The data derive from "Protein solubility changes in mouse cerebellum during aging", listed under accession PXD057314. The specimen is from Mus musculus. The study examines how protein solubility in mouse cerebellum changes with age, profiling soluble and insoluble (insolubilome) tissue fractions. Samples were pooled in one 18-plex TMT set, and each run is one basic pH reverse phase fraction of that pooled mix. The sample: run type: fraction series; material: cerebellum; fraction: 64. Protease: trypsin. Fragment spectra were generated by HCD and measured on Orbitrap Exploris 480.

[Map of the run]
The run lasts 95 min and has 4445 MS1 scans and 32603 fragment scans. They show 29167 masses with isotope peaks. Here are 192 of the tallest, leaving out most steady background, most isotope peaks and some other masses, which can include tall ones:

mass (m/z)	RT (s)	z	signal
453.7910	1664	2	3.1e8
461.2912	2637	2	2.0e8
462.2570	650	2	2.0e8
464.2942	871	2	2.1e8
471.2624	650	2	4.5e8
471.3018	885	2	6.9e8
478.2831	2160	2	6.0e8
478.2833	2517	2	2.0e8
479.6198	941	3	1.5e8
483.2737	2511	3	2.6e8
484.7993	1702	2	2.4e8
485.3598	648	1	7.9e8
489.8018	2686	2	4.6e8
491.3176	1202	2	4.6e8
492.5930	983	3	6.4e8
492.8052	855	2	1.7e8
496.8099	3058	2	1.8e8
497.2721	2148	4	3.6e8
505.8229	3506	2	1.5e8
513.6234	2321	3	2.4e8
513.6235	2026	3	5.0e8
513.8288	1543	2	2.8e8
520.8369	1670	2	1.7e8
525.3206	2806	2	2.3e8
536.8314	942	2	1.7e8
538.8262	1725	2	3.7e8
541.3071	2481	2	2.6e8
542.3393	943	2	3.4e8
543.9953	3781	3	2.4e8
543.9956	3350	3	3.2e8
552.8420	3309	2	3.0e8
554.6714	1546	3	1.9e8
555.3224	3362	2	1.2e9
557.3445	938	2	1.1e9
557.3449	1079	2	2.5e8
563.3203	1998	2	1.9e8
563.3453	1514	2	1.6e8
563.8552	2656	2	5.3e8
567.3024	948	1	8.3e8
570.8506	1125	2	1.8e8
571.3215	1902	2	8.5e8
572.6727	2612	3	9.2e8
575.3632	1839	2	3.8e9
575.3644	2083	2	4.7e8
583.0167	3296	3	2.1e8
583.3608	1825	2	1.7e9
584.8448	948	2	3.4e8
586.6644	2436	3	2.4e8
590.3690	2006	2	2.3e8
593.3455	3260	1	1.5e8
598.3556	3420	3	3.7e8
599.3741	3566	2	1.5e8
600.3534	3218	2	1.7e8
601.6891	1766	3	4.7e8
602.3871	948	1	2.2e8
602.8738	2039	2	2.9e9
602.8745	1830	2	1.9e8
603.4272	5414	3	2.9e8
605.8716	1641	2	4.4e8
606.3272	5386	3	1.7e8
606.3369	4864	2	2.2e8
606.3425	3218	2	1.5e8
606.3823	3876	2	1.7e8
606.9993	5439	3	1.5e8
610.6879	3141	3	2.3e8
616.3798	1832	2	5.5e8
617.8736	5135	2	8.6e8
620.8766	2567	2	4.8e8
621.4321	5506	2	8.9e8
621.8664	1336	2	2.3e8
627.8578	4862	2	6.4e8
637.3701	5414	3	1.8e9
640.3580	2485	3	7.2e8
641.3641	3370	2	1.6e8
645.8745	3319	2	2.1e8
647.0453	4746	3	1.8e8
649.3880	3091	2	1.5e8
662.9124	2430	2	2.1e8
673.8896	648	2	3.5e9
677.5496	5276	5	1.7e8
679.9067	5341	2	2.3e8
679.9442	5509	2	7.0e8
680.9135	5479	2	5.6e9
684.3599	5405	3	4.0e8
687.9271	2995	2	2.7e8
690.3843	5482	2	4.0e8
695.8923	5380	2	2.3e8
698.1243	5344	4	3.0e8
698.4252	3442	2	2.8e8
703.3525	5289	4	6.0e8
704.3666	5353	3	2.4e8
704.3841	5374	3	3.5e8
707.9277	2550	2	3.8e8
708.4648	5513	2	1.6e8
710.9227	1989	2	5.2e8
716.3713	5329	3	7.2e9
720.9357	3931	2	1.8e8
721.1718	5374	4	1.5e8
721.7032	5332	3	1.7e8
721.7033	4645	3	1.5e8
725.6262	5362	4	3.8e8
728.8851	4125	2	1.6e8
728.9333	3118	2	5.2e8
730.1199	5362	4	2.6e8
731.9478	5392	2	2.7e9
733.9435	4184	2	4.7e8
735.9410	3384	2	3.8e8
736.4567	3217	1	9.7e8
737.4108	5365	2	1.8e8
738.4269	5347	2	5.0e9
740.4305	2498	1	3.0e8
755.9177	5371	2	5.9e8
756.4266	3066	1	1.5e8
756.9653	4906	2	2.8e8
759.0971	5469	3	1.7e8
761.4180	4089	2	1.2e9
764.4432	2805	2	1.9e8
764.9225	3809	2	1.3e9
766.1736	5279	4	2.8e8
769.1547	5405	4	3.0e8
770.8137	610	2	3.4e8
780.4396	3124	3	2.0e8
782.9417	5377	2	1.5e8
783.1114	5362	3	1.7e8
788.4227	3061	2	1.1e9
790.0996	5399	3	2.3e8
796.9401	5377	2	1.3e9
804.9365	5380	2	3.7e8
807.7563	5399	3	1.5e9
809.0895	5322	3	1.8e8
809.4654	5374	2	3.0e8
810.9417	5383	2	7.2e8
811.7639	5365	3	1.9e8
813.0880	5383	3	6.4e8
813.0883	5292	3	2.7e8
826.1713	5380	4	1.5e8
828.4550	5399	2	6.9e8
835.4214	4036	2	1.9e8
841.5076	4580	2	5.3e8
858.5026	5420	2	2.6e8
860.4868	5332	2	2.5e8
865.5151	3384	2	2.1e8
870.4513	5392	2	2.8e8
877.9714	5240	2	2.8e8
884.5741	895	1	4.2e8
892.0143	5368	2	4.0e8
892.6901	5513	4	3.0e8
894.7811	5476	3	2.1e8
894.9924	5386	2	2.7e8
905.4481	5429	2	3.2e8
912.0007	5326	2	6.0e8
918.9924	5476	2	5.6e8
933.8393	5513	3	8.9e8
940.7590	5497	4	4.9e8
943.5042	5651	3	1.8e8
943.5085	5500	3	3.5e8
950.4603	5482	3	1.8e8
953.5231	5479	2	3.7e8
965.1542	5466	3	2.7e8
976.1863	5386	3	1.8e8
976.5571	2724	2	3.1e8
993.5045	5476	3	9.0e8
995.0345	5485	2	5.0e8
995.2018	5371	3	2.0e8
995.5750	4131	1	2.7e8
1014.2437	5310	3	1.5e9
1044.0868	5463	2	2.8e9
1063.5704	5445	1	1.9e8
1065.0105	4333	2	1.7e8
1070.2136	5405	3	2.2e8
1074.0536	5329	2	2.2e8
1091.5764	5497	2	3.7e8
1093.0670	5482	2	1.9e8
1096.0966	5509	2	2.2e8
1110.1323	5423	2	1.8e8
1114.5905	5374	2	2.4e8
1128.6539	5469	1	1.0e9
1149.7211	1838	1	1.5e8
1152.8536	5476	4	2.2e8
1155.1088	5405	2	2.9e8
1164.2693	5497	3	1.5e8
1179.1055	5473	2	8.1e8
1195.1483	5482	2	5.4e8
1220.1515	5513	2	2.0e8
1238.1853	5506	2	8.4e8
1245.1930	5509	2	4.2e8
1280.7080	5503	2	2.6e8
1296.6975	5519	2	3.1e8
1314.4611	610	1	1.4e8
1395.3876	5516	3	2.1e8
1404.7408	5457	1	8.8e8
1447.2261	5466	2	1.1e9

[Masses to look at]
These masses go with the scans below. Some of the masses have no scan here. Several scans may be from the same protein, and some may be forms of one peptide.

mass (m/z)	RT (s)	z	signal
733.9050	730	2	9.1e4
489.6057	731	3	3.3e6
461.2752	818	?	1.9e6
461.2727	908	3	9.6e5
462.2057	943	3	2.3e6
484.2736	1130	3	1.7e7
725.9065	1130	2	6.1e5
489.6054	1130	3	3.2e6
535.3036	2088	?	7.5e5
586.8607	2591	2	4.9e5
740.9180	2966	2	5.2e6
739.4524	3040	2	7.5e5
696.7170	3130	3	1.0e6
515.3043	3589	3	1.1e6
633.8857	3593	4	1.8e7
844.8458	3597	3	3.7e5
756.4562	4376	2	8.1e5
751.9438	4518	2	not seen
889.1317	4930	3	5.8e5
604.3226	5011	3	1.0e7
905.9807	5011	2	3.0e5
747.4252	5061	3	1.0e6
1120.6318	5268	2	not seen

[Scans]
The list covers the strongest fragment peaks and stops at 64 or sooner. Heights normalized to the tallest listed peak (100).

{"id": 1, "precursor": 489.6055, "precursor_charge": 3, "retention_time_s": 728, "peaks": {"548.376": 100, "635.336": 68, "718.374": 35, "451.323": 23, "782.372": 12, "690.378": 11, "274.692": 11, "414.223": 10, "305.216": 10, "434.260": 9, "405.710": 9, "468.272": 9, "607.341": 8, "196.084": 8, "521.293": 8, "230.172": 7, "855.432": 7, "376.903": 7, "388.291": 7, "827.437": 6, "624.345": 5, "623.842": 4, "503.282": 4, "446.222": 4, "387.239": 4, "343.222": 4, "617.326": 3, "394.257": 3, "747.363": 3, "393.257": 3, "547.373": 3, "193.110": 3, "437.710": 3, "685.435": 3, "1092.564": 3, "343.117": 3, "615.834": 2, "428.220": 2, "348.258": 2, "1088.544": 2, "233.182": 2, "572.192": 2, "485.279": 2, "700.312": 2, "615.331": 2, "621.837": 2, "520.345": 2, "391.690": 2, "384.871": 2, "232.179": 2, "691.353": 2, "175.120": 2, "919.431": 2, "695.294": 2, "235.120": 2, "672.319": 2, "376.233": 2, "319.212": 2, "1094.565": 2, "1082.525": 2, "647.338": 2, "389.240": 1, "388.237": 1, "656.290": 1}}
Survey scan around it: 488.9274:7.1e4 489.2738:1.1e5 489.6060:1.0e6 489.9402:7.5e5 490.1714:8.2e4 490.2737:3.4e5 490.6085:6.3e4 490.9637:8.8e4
Peptide call: [TMTpro]-ESNM[Oxidation]HPK[TMTpro] (confidence 99%)
From: RAB7A-interacting MON1-CCZ1 complex subunit 1 (Rimoc1, Q8BR90)
Fragment matches: 548.376 -> y2, 635.336 -> b3, 718.374 -> b4-64, 451.323 -> y1, 782.372 -> b4, 274.692 -> y2^2, 305.216 -> cleaved tag, 434.260 -> b1, 468.272 -> prec-64^3, 607.341 -> a3, 521.293 -> b2, 855.432 -> b5-64, 503.282 -> b2-18, 343.222 -> y3^2, 617.326 -> b3-18, 685.435 -> y3, 919.431 -> b5, 235.120 -> int. HP

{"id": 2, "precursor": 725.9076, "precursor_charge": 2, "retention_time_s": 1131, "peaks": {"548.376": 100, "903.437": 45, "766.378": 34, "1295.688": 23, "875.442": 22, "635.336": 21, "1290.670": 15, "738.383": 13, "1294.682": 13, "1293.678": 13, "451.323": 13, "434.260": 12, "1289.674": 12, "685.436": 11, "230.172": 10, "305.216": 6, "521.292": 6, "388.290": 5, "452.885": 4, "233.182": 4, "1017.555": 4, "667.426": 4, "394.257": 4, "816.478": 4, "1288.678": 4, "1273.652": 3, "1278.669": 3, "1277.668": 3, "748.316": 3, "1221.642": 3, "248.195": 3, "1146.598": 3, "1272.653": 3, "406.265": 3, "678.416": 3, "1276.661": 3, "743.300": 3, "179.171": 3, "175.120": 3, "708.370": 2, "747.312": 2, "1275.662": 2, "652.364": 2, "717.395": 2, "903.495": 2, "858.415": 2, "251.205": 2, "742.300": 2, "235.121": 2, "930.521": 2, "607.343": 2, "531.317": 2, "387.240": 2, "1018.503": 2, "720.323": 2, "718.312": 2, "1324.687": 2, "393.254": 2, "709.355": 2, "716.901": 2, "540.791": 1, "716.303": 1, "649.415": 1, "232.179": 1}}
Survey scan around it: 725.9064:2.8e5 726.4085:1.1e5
Against scan 1, this peptide measures about 15.99 Da lighter. The peaks in common include that scan's b1, b2, b3, y1, y2 and y3. Shifted by that mass: scan 1's b4 to 766.378, b5 to 903.437.
Peptide call: [TMTpro]-ESNMHPK[TMTpro] (confidence 99%)
From: RAB7A-interacting MON1-CCZ1 complex subunit 1 (Rimoc1, Q8BR90)
Fragment matches: 548.376 -> y2, 903.437 -> b5, 766.378 -> b4, 875.442 -> a5, 635.336 -> b3, 738.383 -> a4, 451.323 -> y1, 434.260 -> b1, 685.436 -> y3, 305.216 -> cleaved tag, 521.292 -> b2, 1017.555 -> y6, 667.426 -> y3-18, 816.478 -> y4, 406.265 -> a1, 717.395 -> prec-17^2, 235.121 -> int. HP, 930.521 -> y5, 607.343 -> a3, 716.901 -> prec-18^2

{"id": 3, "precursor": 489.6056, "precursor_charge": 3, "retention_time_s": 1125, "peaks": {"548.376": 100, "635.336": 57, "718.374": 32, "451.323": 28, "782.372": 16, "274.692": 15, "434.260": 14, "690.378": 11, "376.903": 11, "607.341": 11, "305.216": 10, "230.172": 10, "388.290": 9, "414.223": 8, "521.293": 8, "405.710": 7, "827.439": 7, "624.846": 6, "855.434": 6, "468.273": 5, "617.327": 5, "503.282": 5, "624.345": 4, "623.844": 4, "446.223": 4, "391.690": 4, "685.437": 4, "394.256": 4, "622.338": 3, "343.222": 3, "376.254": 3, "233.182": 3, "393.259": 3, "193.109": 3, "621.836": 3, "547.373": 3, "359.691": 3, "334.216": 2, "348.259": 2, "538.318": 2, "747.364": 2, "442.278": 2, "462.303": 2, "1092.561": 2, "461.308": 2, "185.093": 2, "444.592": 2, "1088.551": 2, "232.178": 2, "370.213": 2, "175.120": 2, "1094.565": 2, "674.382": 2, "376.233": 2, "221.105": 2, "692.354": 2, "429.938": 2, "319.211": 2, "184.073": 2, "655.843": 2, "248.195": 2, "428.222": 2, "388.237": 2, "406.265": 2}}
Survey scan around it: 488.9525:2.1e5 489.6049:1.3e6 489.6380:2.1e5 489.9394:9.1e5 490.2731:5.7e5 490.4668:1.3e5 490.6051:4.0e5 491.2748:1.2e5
Same precursor as scan 1, but 7 min later. Shared peaks include that scan's b2, b3, b4, y1, y2, y2^2, y3 and y3^2.
Peptide call: [TMTpro]-ESNM[Oxidation]HPK[TMTpro] (confidence 99%)
From: RAB7A-interacting MON1-CCZ1 complex subunit 1 (Rimoc1, Q8BR90)
Fragment matches: 548.376 -> y2, 635.336 -> b3, 718.374 -> b4-64, 451.323 -> y1, 782.372 -> b4, 274.692 -> y2^2, 434.260 -> b1, 607.341 -> a3, 305.216 -> cleaved tag, 521.293 -> b2, 855.434 -> b5-64, 468.273 -> prec-64^3, 617.327 -> b3-18, 503.282 -> b2-18, 685.437 -> y3, 343.222 -> y3^2, 406.265 -> a1

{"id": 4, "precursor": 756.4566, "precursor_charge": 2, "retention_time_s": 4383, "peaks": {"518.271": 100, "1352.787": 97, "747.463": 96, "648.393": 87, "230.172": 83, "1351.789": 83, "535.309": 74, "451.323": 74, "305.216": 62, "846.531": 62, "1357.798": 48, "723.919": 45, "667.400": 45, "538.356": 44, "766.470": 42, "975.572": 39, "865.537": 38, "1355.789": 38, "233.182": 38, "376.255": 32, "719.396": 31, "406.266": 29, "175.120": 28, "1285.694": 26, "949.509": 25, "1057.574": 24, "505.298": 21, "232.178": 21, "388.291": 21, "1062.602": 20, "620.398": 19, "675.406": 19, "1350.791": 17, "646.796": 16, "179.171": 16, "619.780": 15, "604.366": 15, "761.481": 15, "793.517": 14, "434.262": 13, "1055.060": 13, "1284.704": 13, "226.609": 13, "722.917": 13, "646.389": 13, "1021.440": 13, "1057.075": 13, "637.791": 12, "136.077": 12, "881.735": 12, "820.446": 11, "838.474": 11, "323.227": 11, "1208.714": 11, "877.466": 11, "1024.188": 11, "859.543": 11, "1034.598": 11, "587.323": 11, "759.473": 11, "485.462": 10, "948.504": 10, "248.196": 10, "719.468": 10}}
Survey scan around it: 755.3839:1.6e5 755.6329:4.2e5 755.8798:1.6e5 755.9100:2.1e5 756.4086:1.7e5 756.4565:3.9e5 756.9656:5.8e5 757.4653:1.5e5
Peptide call: [TMTpro]-ALDDTQIK[TMTpro] (confidence 90%)
From: UDP-glucose:glycoprotein glucosyltransferase 1 (Uggt2, E9Q4X2)
Fragment matches: 451.323 -> y1, 305.216 -> cleaved tag, 376.255 -> b1, 719.396 -> b4, 604.366 -> b3, 793.517 -> y4, 820.446 -> b5, 948.504 -> b6
Probable co-eluting peptide: [TMTpro]-TEIVVESK[TMTpro], 2+, precursor 756.97. Ions: 535.309 -> b2, 538.356 -> y2, 648.393 -> b3, 667.400 -> y3, 747.463 -> b4, 766.470 -> y4, 846.531 -> b5, 865.537 -> y5, 975.572 -> b6, 1062.602 -> b7

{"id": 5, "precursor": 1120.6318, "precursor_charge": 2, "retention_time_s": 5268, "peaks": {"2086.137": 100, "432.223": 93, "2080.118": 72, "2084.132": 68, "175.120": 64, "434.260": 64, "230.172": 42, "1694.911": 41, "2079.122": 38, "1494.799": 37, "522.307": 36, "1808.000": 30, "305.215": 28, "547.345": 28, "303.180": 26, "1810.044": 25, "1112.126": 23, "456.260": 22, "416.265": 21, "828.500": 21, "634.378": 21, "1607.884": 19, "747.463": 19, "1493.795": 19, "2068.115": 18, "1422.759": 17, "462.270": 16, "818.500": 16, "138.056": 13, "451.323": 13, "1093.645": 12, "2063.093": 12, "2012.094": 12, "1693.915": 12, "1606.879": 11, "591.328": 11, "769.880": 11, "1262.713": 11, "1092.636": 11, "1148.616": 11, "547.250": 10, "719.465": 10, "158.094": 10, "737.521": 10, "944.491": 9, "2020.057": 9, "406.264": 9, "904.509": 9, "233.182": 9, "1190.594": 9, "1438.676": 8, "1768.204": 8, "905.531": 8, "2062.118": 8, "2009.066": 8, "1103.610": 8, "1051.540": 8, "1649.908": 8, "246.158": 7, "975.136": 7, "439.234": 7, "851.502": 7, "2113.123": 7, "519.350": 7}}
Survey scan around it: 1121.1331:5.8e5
Peptide call: [TMTpro]-ELSLASNELK[TMTpro]DEGAR (confidence 99%)
From: Ribonuclease inhibitor (Rnh1, Q91VI7)
Fragment matches: 432.223 -> y4, 175.120 -> y1, 434.260 -> b1, 305.215 -> cleaved tag, 547.345 -> b2, 303.180 -> y3, 1112.126 -> prec-17^2, 634.378 -> b3, 1607.884 -> y12 M+1, 747.463 -> b4, 1493.795 -> y11, 1422.759 -> y10, 818.500 -> b5, 1093.645 -> y7 M+1, 1693.915 -> y13, 1606.879 -> y12, 1092.636 -> y7, 1148.616 -> b8, 547.250 -> y5, 719.465 -> a4, 158.094 -> y1-17, 406.264 -> a1, 905.531 -> b6, 246.158 -> y2, 519.350 -> a2

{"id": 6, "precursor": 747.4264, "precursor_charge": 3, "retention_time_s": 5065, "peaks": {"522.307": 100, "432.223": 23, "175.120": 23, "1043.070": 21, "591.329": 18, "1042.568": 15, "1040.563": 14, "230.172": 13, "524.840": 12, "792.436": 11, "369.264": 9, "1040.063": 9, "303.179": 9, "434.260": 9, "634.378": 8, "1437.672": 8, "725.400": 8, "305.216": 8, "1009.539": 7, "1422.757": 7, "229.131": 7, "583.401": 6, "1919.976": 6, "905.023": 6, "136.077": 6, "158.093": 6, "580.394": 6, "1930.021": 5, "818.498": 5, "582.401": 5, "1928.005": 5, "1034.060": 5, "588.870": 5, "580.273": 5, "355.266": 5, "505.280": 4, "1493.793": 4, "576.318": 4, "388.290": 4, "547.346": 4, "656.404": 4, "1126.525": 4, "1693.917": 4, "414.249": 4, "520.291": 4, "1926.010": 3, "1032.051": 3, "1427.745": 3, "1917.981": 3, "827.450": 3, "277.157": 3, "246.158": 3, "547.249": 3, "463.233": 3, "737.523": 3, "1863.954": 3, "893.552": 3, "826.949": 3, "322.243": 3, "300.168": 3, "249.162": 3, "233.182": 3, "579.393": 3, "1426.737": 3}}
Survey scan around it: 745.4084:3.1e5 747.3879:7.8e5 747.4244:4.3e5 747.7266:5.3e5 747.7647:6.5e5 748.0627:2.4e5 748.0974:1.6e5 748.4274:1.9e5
The same neutral mass as scan 5, in a different charge state, but 3 min earlier. Recurring here: scan 5's y1, y2, y3, y4, y5, y10, y11 and y13.
Peptide call: [TMTpro]-ELSLASNELK[TMTpro]DEGAR (confidence 99%)
From: Ribonuclease inhibitor (Rnh1, Q91VI7)
Fragment matches: 432.223 -> y4, 175.120 -> y1, 303.179 -> y3, 434.260 -> b1, 634.378 -> b3, 305.216 -> cleaved tag, 1422.757 -> y10, 229.131 -> y2-17, 905.023 -> b11^2, 158.093 -> y1-17, 818.498 -> b5, 1493.793 -> y11, 547.346 -> b2, 1693.917 -> y13, 246.158 -> y2, 547.249 -> y5

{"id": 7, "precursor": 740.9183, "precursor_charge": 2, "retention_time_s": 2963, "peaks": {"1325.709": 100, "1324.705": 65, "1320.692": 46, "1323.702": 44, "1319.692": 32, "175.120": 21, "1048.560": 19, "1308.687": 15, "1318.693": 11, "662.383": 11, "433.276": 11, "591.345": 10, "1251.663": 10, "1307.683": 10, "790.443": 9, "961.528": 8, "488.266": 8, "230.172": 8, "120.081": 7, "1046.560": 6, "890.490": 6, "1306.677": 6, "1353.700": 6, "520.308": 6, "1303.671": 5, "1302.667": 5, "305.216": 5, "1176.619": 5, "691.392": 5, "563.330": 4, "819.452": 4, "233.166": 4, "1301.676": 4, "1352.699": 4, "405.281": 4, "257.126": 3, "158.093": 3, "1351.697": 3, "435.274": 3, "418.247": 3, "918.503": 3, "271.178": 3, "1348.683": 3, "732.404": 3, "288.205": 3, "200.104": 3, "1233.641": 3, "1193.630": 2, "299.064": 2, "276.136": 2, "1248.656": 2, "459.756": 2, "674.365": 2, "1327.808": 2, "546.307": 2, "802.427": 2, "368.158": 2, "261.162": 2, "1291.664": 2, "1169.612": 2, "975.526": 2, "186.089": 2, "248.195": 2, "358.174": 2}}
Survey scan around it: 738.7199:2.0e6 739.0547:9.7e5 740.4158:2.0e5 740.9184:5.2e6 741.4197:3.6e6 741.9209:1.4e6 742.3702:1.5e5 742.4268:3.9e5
Peptide call: [TMTpro]-QSAAQQGAFLR (confidence 99%)
From: Trafficking protein particle complex 8 (Trappc8, A0A286YCX6)
Fragment matches: 175.120 -> y1, 1048.560 -> y10, 662.383 -> b4, 433.276 -> b1, 591.345 -> b3, 790.443 -> b5, 961.528 -> y9, 120.081 -> immonium F, 1046.560 -> b8, 890.490 -> y8, 520.308 -> b2, 305.216 -> cleaved tag, 691.392 -> y6, 563.330 -> y5, 819.452 -> y7, 405.281 -> a1, 257.126 -> int. QGA, 158.093 -> y1-17, 435.274 -> y3, 418.247 -> y3-17, 918.503 -> b6, 271.178 -> y2-17, 732.404 -> prec-17^2, 288.205 -> y2, 1193.630 -> b9, 276.136 -> int. GAF, 674.365 -> y6-17, 546.307 -> y5-17, 802.427 -> y7-17, 975.526 -> b7, 358.174 -> int. SAAQ

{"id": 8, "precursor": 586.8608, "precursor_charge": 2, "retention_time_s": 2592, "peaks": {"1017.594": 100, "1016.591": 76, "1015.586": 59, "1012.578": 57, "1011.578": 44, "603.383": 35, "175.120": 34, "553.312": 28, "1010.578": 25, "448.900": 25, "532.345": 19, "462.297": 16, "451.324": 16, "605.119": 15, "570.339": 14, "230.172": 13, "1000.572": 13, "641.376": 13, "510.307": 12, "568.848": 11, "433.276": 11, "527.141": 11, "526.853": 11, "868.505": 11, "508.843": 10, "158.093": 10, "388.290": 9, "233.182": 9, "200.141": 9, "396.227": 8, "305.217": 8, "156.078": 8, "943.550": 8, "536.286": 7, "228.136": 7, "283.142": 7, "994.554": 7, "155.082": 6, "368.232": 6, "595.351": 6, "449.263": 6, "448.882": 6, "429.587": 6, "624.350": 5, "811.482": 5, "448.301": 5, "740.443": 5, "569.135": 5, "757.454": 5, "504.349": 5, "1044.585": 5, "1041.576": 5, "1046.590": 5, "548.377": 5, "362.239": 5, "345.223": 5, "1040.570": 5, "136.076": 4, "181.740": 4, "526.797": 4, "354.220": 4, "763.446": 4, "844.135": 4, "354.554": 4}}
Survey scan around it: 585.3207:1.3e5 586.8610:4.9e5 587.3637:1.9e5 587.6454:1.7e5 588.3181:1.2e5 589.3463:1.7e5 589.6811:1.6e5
Peptide call: [TMTpro]-GAVAPGAGLR (confidence 95%)
From: Zinc finger and BTB domain-containing protein 22 (Zbtb22, Q9Z0G7)
Fragment matches: 603.383 -> b4, 175.120 -> y1, 553.312 -> y6-17, 532.345 -> b3, 570.339 -> y6, 641.376 -> y7, 433.276 -> b2, 158.093 -> y1-17, 396.227 -> int. PGAGL, 305.217 -> cleaved tag, 283.142 -> int. PGAG, 624.350 -> y7-17, 811.482 -> y9, 740.443 -> y8, 757.454 -> b6, 504.349 -> a3, 362.239 -> b1, 345.223 -> y3

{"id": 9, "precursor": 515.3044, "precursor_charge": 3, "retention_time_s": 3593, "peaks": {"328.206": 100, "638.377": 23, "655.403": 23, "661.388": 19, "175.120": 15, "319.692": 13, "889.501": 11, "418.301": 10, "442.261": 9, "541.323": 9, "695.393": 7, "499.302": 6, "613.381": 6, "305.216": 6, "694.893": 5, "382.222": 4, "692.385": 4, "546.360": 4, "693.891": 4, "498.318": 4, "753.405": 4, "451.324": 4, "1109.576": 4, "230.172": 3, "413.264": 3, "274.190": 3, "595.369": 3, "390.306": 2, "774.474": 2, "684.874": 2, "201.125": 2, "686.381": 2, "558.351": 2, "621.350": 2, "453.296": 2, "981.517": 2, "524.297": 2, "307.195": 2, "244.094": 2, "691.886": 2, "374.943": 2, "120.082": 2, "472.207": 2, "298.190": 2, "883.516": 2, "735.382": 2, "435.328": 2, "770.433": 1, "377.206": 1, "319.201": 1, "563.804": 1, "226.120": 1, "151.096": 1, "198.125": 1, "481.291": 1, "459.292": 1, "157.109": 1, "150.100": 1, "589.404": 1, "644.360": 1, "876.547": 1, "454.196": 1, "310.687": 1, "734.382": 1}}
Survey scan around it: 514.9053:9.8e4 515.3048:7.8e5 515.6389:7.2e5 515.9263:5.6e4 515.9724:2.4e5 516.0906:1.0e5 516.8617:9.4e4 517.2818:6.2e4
Peptide call: [TMTpro]-LQDIDPQRVR (confidence 99%)
From: Leucine-rich repeat LGI family member 3 (Lgi3, Q8K406)
Fragment matches: 328.206 -> y5^2, 638.377 -> y5-17, 655.403 -> y5, 661.388 -> b3, 175.120 -> y1, 319.692 -> y5-17^2, 889.501 -> b5, 418.301 -> b1, 442.261 -> y7^2, 541.323 -> y4-17, 305.216 -> cleaved tag, 382.222 -> int. PQR, 546.360 -> b2, 753.405 -> y6-17, 1109.576 -> y9-17, 413.264 -> y3-17, 274.190 -> y2, 390.306 -> a1, 774.474 -> b4, 558.351 -> y4, 981.517 -> y8-17, 244.094 -> int. QD, 472.207 -> int. QDID, 883.516 -> y7, 770.433 -> y6, 377.206 -> y6-17^2, 563.804 -> y9^2, 226.120 -> int. PQ, 198.125 -> int. PQ-28, 481.291 -> int. PQRV, 157.109 -> y1-18, 644.360 -> b3-17

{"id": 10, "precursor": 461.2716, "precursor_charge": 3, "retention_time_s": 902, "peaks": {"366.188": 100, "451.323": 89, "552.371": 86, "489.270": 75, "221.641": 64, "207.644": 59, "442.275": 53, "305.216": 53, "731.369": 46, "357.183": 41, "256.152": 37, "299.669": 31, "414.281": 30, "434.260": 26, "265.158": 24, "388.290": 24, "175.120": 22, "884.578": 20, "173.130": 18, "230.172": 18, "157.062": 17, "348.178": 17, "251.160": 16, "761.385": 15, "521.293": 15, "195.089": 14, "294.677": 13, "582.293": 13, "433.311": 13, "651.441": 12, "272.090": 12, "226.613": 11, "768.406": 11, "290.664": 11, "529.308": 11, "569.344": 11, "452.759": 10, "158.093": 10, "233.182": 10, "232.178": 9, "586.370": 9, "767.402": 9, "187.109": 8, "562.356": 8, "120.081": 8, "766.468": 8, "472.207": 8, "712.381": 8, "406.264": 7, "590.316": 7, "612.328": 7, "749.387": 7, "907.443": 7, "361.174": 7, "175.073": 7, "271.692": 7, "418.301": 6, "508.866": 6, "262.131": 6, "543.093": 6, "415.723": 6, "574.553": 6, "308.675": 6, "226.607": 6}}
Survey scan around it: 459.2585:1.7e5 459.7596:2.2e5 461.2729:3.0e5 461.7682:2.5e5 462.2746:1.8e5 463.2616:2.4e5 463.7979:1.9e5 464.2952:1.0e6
Peptide call: [TMTpro]-HSSDVTK[TMTpro] (confidence 99%)
From: Zinc finger protein 41 (Zfp41, Q02526)
Fragment matches: 366.188 -> b4^2, 451.323 -> y1, 552.371 -> y2, 221.641 -> b1^2, 442.275 -> b1, 305.216 -> cleaved tag, 731.369 -> b4, 357.183 -> b4-18^2, 256.152 -> b2-18^2, 299.669 -> b3-18^2, 414.281 -> a1, 265.158 -> b2^2, 157.062 -> int. SS-18, 433.311 -> y1-18, 651.441 -> y3, 529.308 -> b2, 766.468 -> y4, 175.073 -> int. SS, 415.723 -> b5^2, 308.675 -> b3^2

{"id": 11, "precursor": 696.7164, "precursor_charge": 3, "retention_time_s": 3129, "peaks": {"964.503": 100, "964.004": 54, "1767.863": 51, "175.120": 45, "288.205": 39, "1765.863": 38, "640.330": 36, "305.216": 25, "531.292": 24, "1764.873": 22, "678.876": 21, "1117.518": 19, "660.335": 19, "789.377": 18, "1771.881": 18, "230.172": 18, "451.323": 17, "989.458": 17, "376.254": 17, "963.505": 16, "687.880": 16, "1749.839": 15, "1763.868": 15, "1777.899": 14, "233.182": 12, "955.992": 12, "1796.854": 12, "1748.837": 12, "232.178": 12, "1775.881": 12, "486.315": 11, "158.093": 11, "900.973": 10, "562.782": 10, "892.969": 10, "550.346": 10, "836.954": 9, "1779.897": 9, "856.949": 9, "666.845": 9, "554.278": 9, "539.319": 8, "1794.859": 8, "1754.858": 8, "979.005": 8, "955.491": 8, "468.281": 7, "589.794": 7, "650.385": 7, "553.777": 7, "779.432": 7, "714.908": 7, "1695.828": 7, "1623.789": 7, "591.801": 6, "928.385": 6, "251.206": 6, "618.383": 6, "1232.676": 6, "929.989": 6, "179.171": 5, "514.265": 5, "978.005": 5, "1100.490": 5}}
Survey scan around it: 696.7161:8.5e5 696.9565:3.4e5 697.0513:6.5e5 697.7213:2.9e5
Peptide call: [TMTpro]-AYK[TMTpro]QAEEENELR (confidence 99%)
From: Formin-like protein 2 (Fmnl2, A2APV2)
Fragment matches: 175.120 -> y1, 288.205 -> y2, 305.216 -> cleaved tag, 531.292 -> y4, 1117.518 -> y9, 660.335 -> y5, 789.377 -> y6, 989.458 -> y8, 376.254 -> b1, 486.315 -> b3^2, 158.093 -> y1-17, 900.973 -> b10^2, 550.346 -> b4^2, 856.949 -> y11^2, 539.319 -> b2, 650.385 -> b6^2, 779.432 -> b8^2, 714.908 -> b7^2, 514.265 -> y4-17, 1100.490 -> y9-17

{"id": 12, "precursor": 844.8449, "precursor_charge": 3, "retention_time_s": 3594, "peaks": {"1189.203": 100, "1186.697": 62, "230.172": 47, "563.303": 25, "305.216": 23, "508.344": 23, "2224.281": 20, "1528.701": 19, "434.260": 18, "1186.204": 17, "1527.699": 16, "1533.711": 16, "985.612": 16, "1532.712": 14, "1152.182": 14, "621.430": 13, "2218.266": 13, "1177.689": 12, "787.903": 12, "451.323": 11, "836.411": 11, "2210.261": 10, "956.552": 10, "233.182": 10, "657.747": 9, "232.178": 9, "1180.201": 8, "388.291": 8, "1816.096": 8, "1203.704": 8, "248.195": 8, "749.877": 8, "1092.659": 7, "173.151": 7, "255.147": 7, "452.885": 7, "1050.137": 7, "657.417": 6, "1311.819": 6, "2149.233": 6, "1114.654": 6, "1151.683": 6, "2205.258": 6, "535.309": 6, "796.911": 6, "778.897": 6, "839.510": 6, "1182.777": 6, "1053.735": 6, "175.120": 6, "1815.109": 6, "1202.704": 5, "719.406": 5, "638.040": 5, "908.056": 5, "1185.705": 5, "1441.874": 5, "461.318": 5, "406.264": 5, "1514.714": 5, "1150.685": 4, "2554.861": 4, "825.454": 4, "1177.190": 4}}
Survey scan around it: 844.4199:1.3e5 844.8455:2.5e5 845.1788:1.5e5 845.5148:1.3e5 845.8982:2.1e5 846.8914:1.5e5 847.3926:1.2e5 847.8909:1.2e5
Peptide call: [TMTpro]-EEPK[TMTpro]EEEK[TMTpro]LGK[TMTpro] (confidence 99%)
From: Synaptotagmin-1 (Syt1, P46096)
Fragment matches: 563.303 -> b2, 305.216 -> cleaved tag, 508.344 -> y2, 434.260 -> b1, 985.612 -> y9^2, 621.430 -> y3, 451.323 -> y1, 956.552 -> b8^2, 657.747 -> y9^3 M+1, 1203.704 -> b5-18, 1092.659 -> b4, 1050.137 -> y10^2, 657.417 -> y9^3, 1311.819 -> y6, 535.309 -> a2, 1182.777 -> y5, 1053.735 -> y4, 406.264 -> a1

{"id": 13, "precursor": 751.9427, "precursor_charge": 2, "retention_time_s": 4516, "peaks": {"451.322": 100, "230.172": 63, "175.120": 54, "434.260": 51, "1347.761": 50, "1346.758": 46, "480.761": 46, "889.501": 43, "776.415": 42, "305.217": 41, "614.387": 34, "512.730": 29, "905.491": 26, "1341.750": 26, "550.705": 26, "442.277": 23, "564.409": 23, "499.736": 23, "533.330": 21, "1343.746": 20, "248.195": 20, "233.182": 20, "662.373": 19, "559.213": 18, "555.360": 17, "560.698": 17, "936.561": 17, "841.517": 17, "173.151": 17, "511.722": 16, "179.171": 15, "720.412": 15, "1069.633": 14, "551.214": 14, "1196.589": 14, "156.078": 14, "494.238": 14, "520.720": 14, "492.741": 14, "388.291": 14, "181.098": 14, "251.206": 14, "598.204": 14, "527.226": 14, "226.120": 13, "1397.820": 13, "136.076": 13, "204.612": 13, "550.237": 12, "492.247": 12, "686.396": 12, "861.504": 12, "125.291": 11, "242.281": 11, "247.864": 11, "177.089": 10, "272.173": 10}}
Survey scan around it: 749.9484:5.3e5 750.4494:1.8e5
Peptide call: [TMTpro]-EVENLYK[TMTpro] (confidence 98%)
From: Histone PARylation factor 1 (Hpf1, Q8CFE2)
Fragment matches: 451.322 -> y1, 434.260 -> b1, 889.501 -> b5, 776.415 -> b4, 305.217 -> cleaved tag, 614.387 -> y2, 533.330 -> b2, 662.373 -> b3, 841.517 -> y4, 1069.633 -> y6, 136.076 -> immonium Y, 861.504 -> a5

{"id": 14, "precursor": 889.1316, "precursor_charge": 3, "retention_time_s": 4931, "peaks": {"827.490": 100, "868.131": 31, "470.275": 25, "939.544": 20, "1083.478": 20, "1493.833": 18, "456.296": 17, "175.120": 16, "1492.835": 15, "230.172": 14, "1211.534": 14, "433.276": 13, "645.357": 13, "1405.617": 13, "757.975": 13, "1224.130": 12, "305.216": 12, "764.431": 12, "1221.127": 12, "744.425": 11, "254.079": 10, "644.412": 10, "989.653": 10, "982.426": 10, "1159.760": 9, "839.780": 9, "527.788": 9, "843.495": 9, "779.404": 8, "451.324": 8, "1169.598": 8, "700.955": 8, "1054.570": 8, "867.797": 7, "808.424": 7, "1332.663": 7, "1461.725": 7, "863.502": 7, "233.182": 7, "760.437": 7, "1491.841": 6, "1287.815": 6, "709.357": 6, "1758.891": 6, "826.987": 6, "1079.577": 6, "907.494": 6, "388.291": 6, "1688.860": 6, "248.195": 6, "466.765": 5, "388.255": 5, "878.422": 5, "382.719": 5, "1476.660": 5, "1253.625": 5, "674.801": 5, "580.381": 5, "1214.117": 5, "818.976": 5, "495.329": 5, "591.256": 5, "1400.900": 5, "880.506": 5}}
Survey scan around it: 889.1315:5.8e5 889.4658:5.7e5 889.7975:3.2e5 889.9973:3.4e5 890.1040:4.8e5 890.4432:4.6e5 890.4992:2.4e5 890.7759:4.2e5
Peptide call: [TMTpro]-M[Oxidation]QEVVANLQYDDGSGMK[TMTpro]R (confidence 90%)
From: DNA damage-binding protein 1 (Ddb1, Q3U1J4)
Fragment matches: 470.275 -> y6^2, 939.544 -> y6, 175.120 -> y1, 645.357 -> b3-64, 305.216 -> cleaved tag, 744.425 -> b4-64, 527.788 -> y7^2, 843.495 -> b5-64, 1169.598 -> y8, 1054.570 -> y7, 867.797 -> prec-64^3, 808.424 -> b4, 1332.663 -> y9, 709.357 -> b3, 1758.891 -> y13, 907.494 -> b5

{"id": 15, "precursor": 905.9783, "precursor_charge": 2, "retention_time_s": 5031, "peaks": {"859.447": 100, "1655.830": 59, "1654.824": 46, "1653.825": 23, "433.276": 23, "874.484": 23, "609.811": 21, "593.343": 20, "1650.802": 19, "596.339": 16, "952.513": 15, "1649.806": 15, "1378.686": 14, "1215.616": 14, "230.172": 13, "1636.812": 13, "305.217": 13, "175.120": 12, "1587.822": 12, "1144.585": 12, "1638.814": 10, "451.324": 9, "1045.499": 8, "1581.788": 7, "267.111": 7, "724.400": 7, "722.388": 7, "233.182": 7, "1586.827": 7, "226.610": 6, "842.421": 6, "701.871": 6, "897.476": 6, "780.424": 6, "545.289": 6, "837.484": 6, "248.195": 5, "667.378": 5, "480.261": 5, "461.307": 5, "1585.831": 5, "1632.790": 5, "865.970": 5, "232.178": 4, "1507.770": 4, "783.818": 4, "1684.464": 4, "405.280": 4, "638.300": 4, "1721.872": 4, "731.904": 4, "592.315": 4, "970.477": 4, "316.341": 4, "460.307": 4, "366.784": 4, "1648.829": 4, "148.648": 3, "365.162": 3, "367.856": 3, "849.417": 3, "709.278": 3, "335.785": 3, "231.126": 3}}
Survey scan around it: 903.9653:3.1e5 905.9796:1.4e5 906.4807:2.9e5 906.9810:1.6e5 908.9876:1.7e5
Peptide call: [TMTpro]-QYAGLDHELAFSR (confidence 99%)
From: Sigma non-opioid intracellular receptor 1 (Sigmar1, O55242)
Fragment matches: 859.447 -> y7, 433.276 -> b1, 609.811 -> b8^2, 593.343 -> y5, 596.339 -> b2, 952.513 -> b6, 1378.686 -> y12, 1215.616 -> y11, 305.217 -> cleaved tag, 175.120 -> y1, 1144.585 -> y10, 267.111 -> int. HE, 724.400 -> b4, 722.388 -> y6, 842.421 -> y7-17, 701.871 -> b10^2, 545.289 -> b7^2, 837.484 -> b5, 667.378 -> b3, 480.261 -> y4, 405.280 -> a1

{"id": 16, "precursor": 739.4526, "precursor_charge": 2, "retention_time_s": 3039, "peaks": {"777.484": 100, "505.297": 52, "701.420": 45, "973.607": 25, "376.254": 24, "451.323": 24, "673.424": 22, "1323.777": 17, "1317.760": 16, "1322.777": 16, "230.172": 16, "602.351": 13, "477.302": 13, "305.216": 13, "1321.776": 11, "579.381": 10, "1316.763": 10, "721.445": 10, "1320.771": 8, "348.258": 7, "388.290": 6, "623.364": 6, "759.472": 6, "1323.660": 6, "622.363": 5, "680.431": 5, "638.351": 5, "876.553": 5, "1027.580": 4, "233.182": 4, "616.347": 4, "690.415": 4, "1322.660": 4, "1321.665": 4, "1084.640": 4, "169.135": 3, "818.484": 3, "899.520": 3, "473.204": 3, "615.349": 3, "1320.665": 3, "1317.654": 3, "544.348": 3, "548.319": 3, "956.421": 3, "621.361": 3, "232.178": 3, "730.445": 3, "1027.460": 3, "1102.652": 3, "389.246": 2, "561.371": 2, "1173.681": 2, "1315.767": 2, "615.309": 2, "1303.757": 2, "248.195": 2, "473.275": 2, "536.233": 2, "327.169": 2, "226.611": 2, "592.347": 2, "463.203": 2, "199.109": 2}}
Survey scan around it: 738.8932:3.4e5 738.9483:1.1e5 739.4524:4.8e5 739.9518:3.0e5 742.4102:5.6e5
Peptide call: [TMTpro]-AEPVPTQK[TMTpro] (confidence 99%)
From: ZZ-type zinc finger-containing protein 3 (Zzz3, Q6KAQ7)
Fragment matches: 777.484 -> y4, 505.297 -> b2, 701.420 -> b4, 973.607 -> y6, 376.254 -> b1, 451.323 -> y1, 673.424 -> a4, 602.351 -> b3, 477.302 -> a2, 305.216 -> cleaved tag, 579.381 -> y2, 348.258 -> a1, 759.472 -> y4-18, 680.431 -> y3, 876.553 -> y5, 1027.580 -> b7, 1084.640 -> y7-18, 899.520 -> b6, 730.445 -> prec-18^2, 1102.652 -> y7, 389.246 -> y4^2, 561.371 -> y2-18, 327.169 -> int. PTQ, 199.109 -> int. PT

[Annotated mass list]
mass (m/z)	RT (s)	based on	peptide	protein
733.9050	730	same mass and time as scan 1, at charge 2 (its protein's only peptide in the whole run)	[TMTpro]-ESNM[Oxidation]HPK[TMTpro]	Rimoc1 (rests on one peptide)
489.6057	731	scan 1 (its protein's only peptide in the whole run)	[TMTpro]-ESNM[Oxidation]HPK[TMTpro]	Rimoc1 (rests on one peptide)
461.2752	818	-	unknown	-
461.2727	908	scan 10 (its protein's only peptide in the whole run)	[TMTpro]-HSSDVTK[TMTpro]	Zfp41 (rests on one peptide)
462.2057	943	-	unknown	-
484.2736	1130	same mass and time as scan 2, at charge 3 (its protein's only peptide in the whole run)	[TMTpro]-ESNMHPK[TMTpro]	Rimoc1 (rests on one peptide)
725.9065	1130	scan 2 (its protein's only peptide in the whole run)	[TMTpro]-ESNMHPK[TMTpro]	Rimoc1 (rests on one peptide)
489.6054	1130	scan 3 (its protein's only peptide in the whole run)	[TMTpro]-ESNM[Oxidation]HPK[TMTpro]	Rimoc1 (rests on one peptide)
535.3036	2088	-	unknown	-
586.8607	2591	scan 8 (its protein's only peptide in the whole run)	[TMTpro]-GAVAPGAGLR	Zbtb22 (rests on one peptide)
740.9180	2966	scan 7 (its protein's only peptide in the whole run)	[TMTpro]-QSAAQQGAFLR	Trappc8 (rests on one peptide)
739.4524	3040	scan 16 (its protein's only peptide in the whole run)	[TMTpro]-AEPVPTQK[TMTpro]	Zzz3 (rests on one peptide)
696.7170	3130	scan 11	[TMTpro]-AYK[TMTpro]QAEEENELR	Fmnl2
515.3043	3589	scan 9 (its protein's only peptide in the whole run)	[TMTpro]-LQDIDPQRVR	Lgi3 (rests on one peptide)
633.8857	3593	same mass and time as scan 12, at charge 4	[TMTpro]-EEPK[TMTpro]EEEK[TMTpro]LGK[TMTpro]	Syt1
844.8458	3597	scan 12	[TMTpro]-EEPK[TMTpro]EEEK[TMTpro]LGK[TMTpro]	Syt1
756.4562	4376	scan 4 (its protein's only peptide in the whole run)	[TMTpro]-ALDDTQIK[TMTpro]	Uggt2 (rests on one peptide)
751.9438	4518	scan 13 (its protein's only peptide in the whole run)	[TMTpro]-EVENLYK[TMTpro]	Hpf1 (rests on one peptide)
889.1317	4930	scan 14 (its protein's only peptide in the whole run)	[TMTpro]-M[Oxidation]QEVVANLQYDDGSGMK[TMTpro]R	Ddb1 (rests on one peptide)
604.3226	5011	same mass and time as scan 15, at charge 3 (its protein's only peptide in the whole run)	[TMTpro]-QYAGLDHELAFSR	Sigmar1 (rests on one peptide)
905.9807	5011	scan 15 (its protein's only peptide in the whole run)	[TMTpro]-QYAGLDHELAFSR	Sigmar1 (rests on one peptide)
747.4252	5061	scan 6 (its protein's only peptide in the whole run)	[TMTpro]-ELSLASNELK[TMTpro]DEGAR	Rnh1 (rests on one peptide)
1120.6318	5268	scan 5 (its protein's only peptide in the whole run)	[TMTpro]-ELSLASNELK[TMTpro]DEGAR	Rnh1 (rests on one peptide)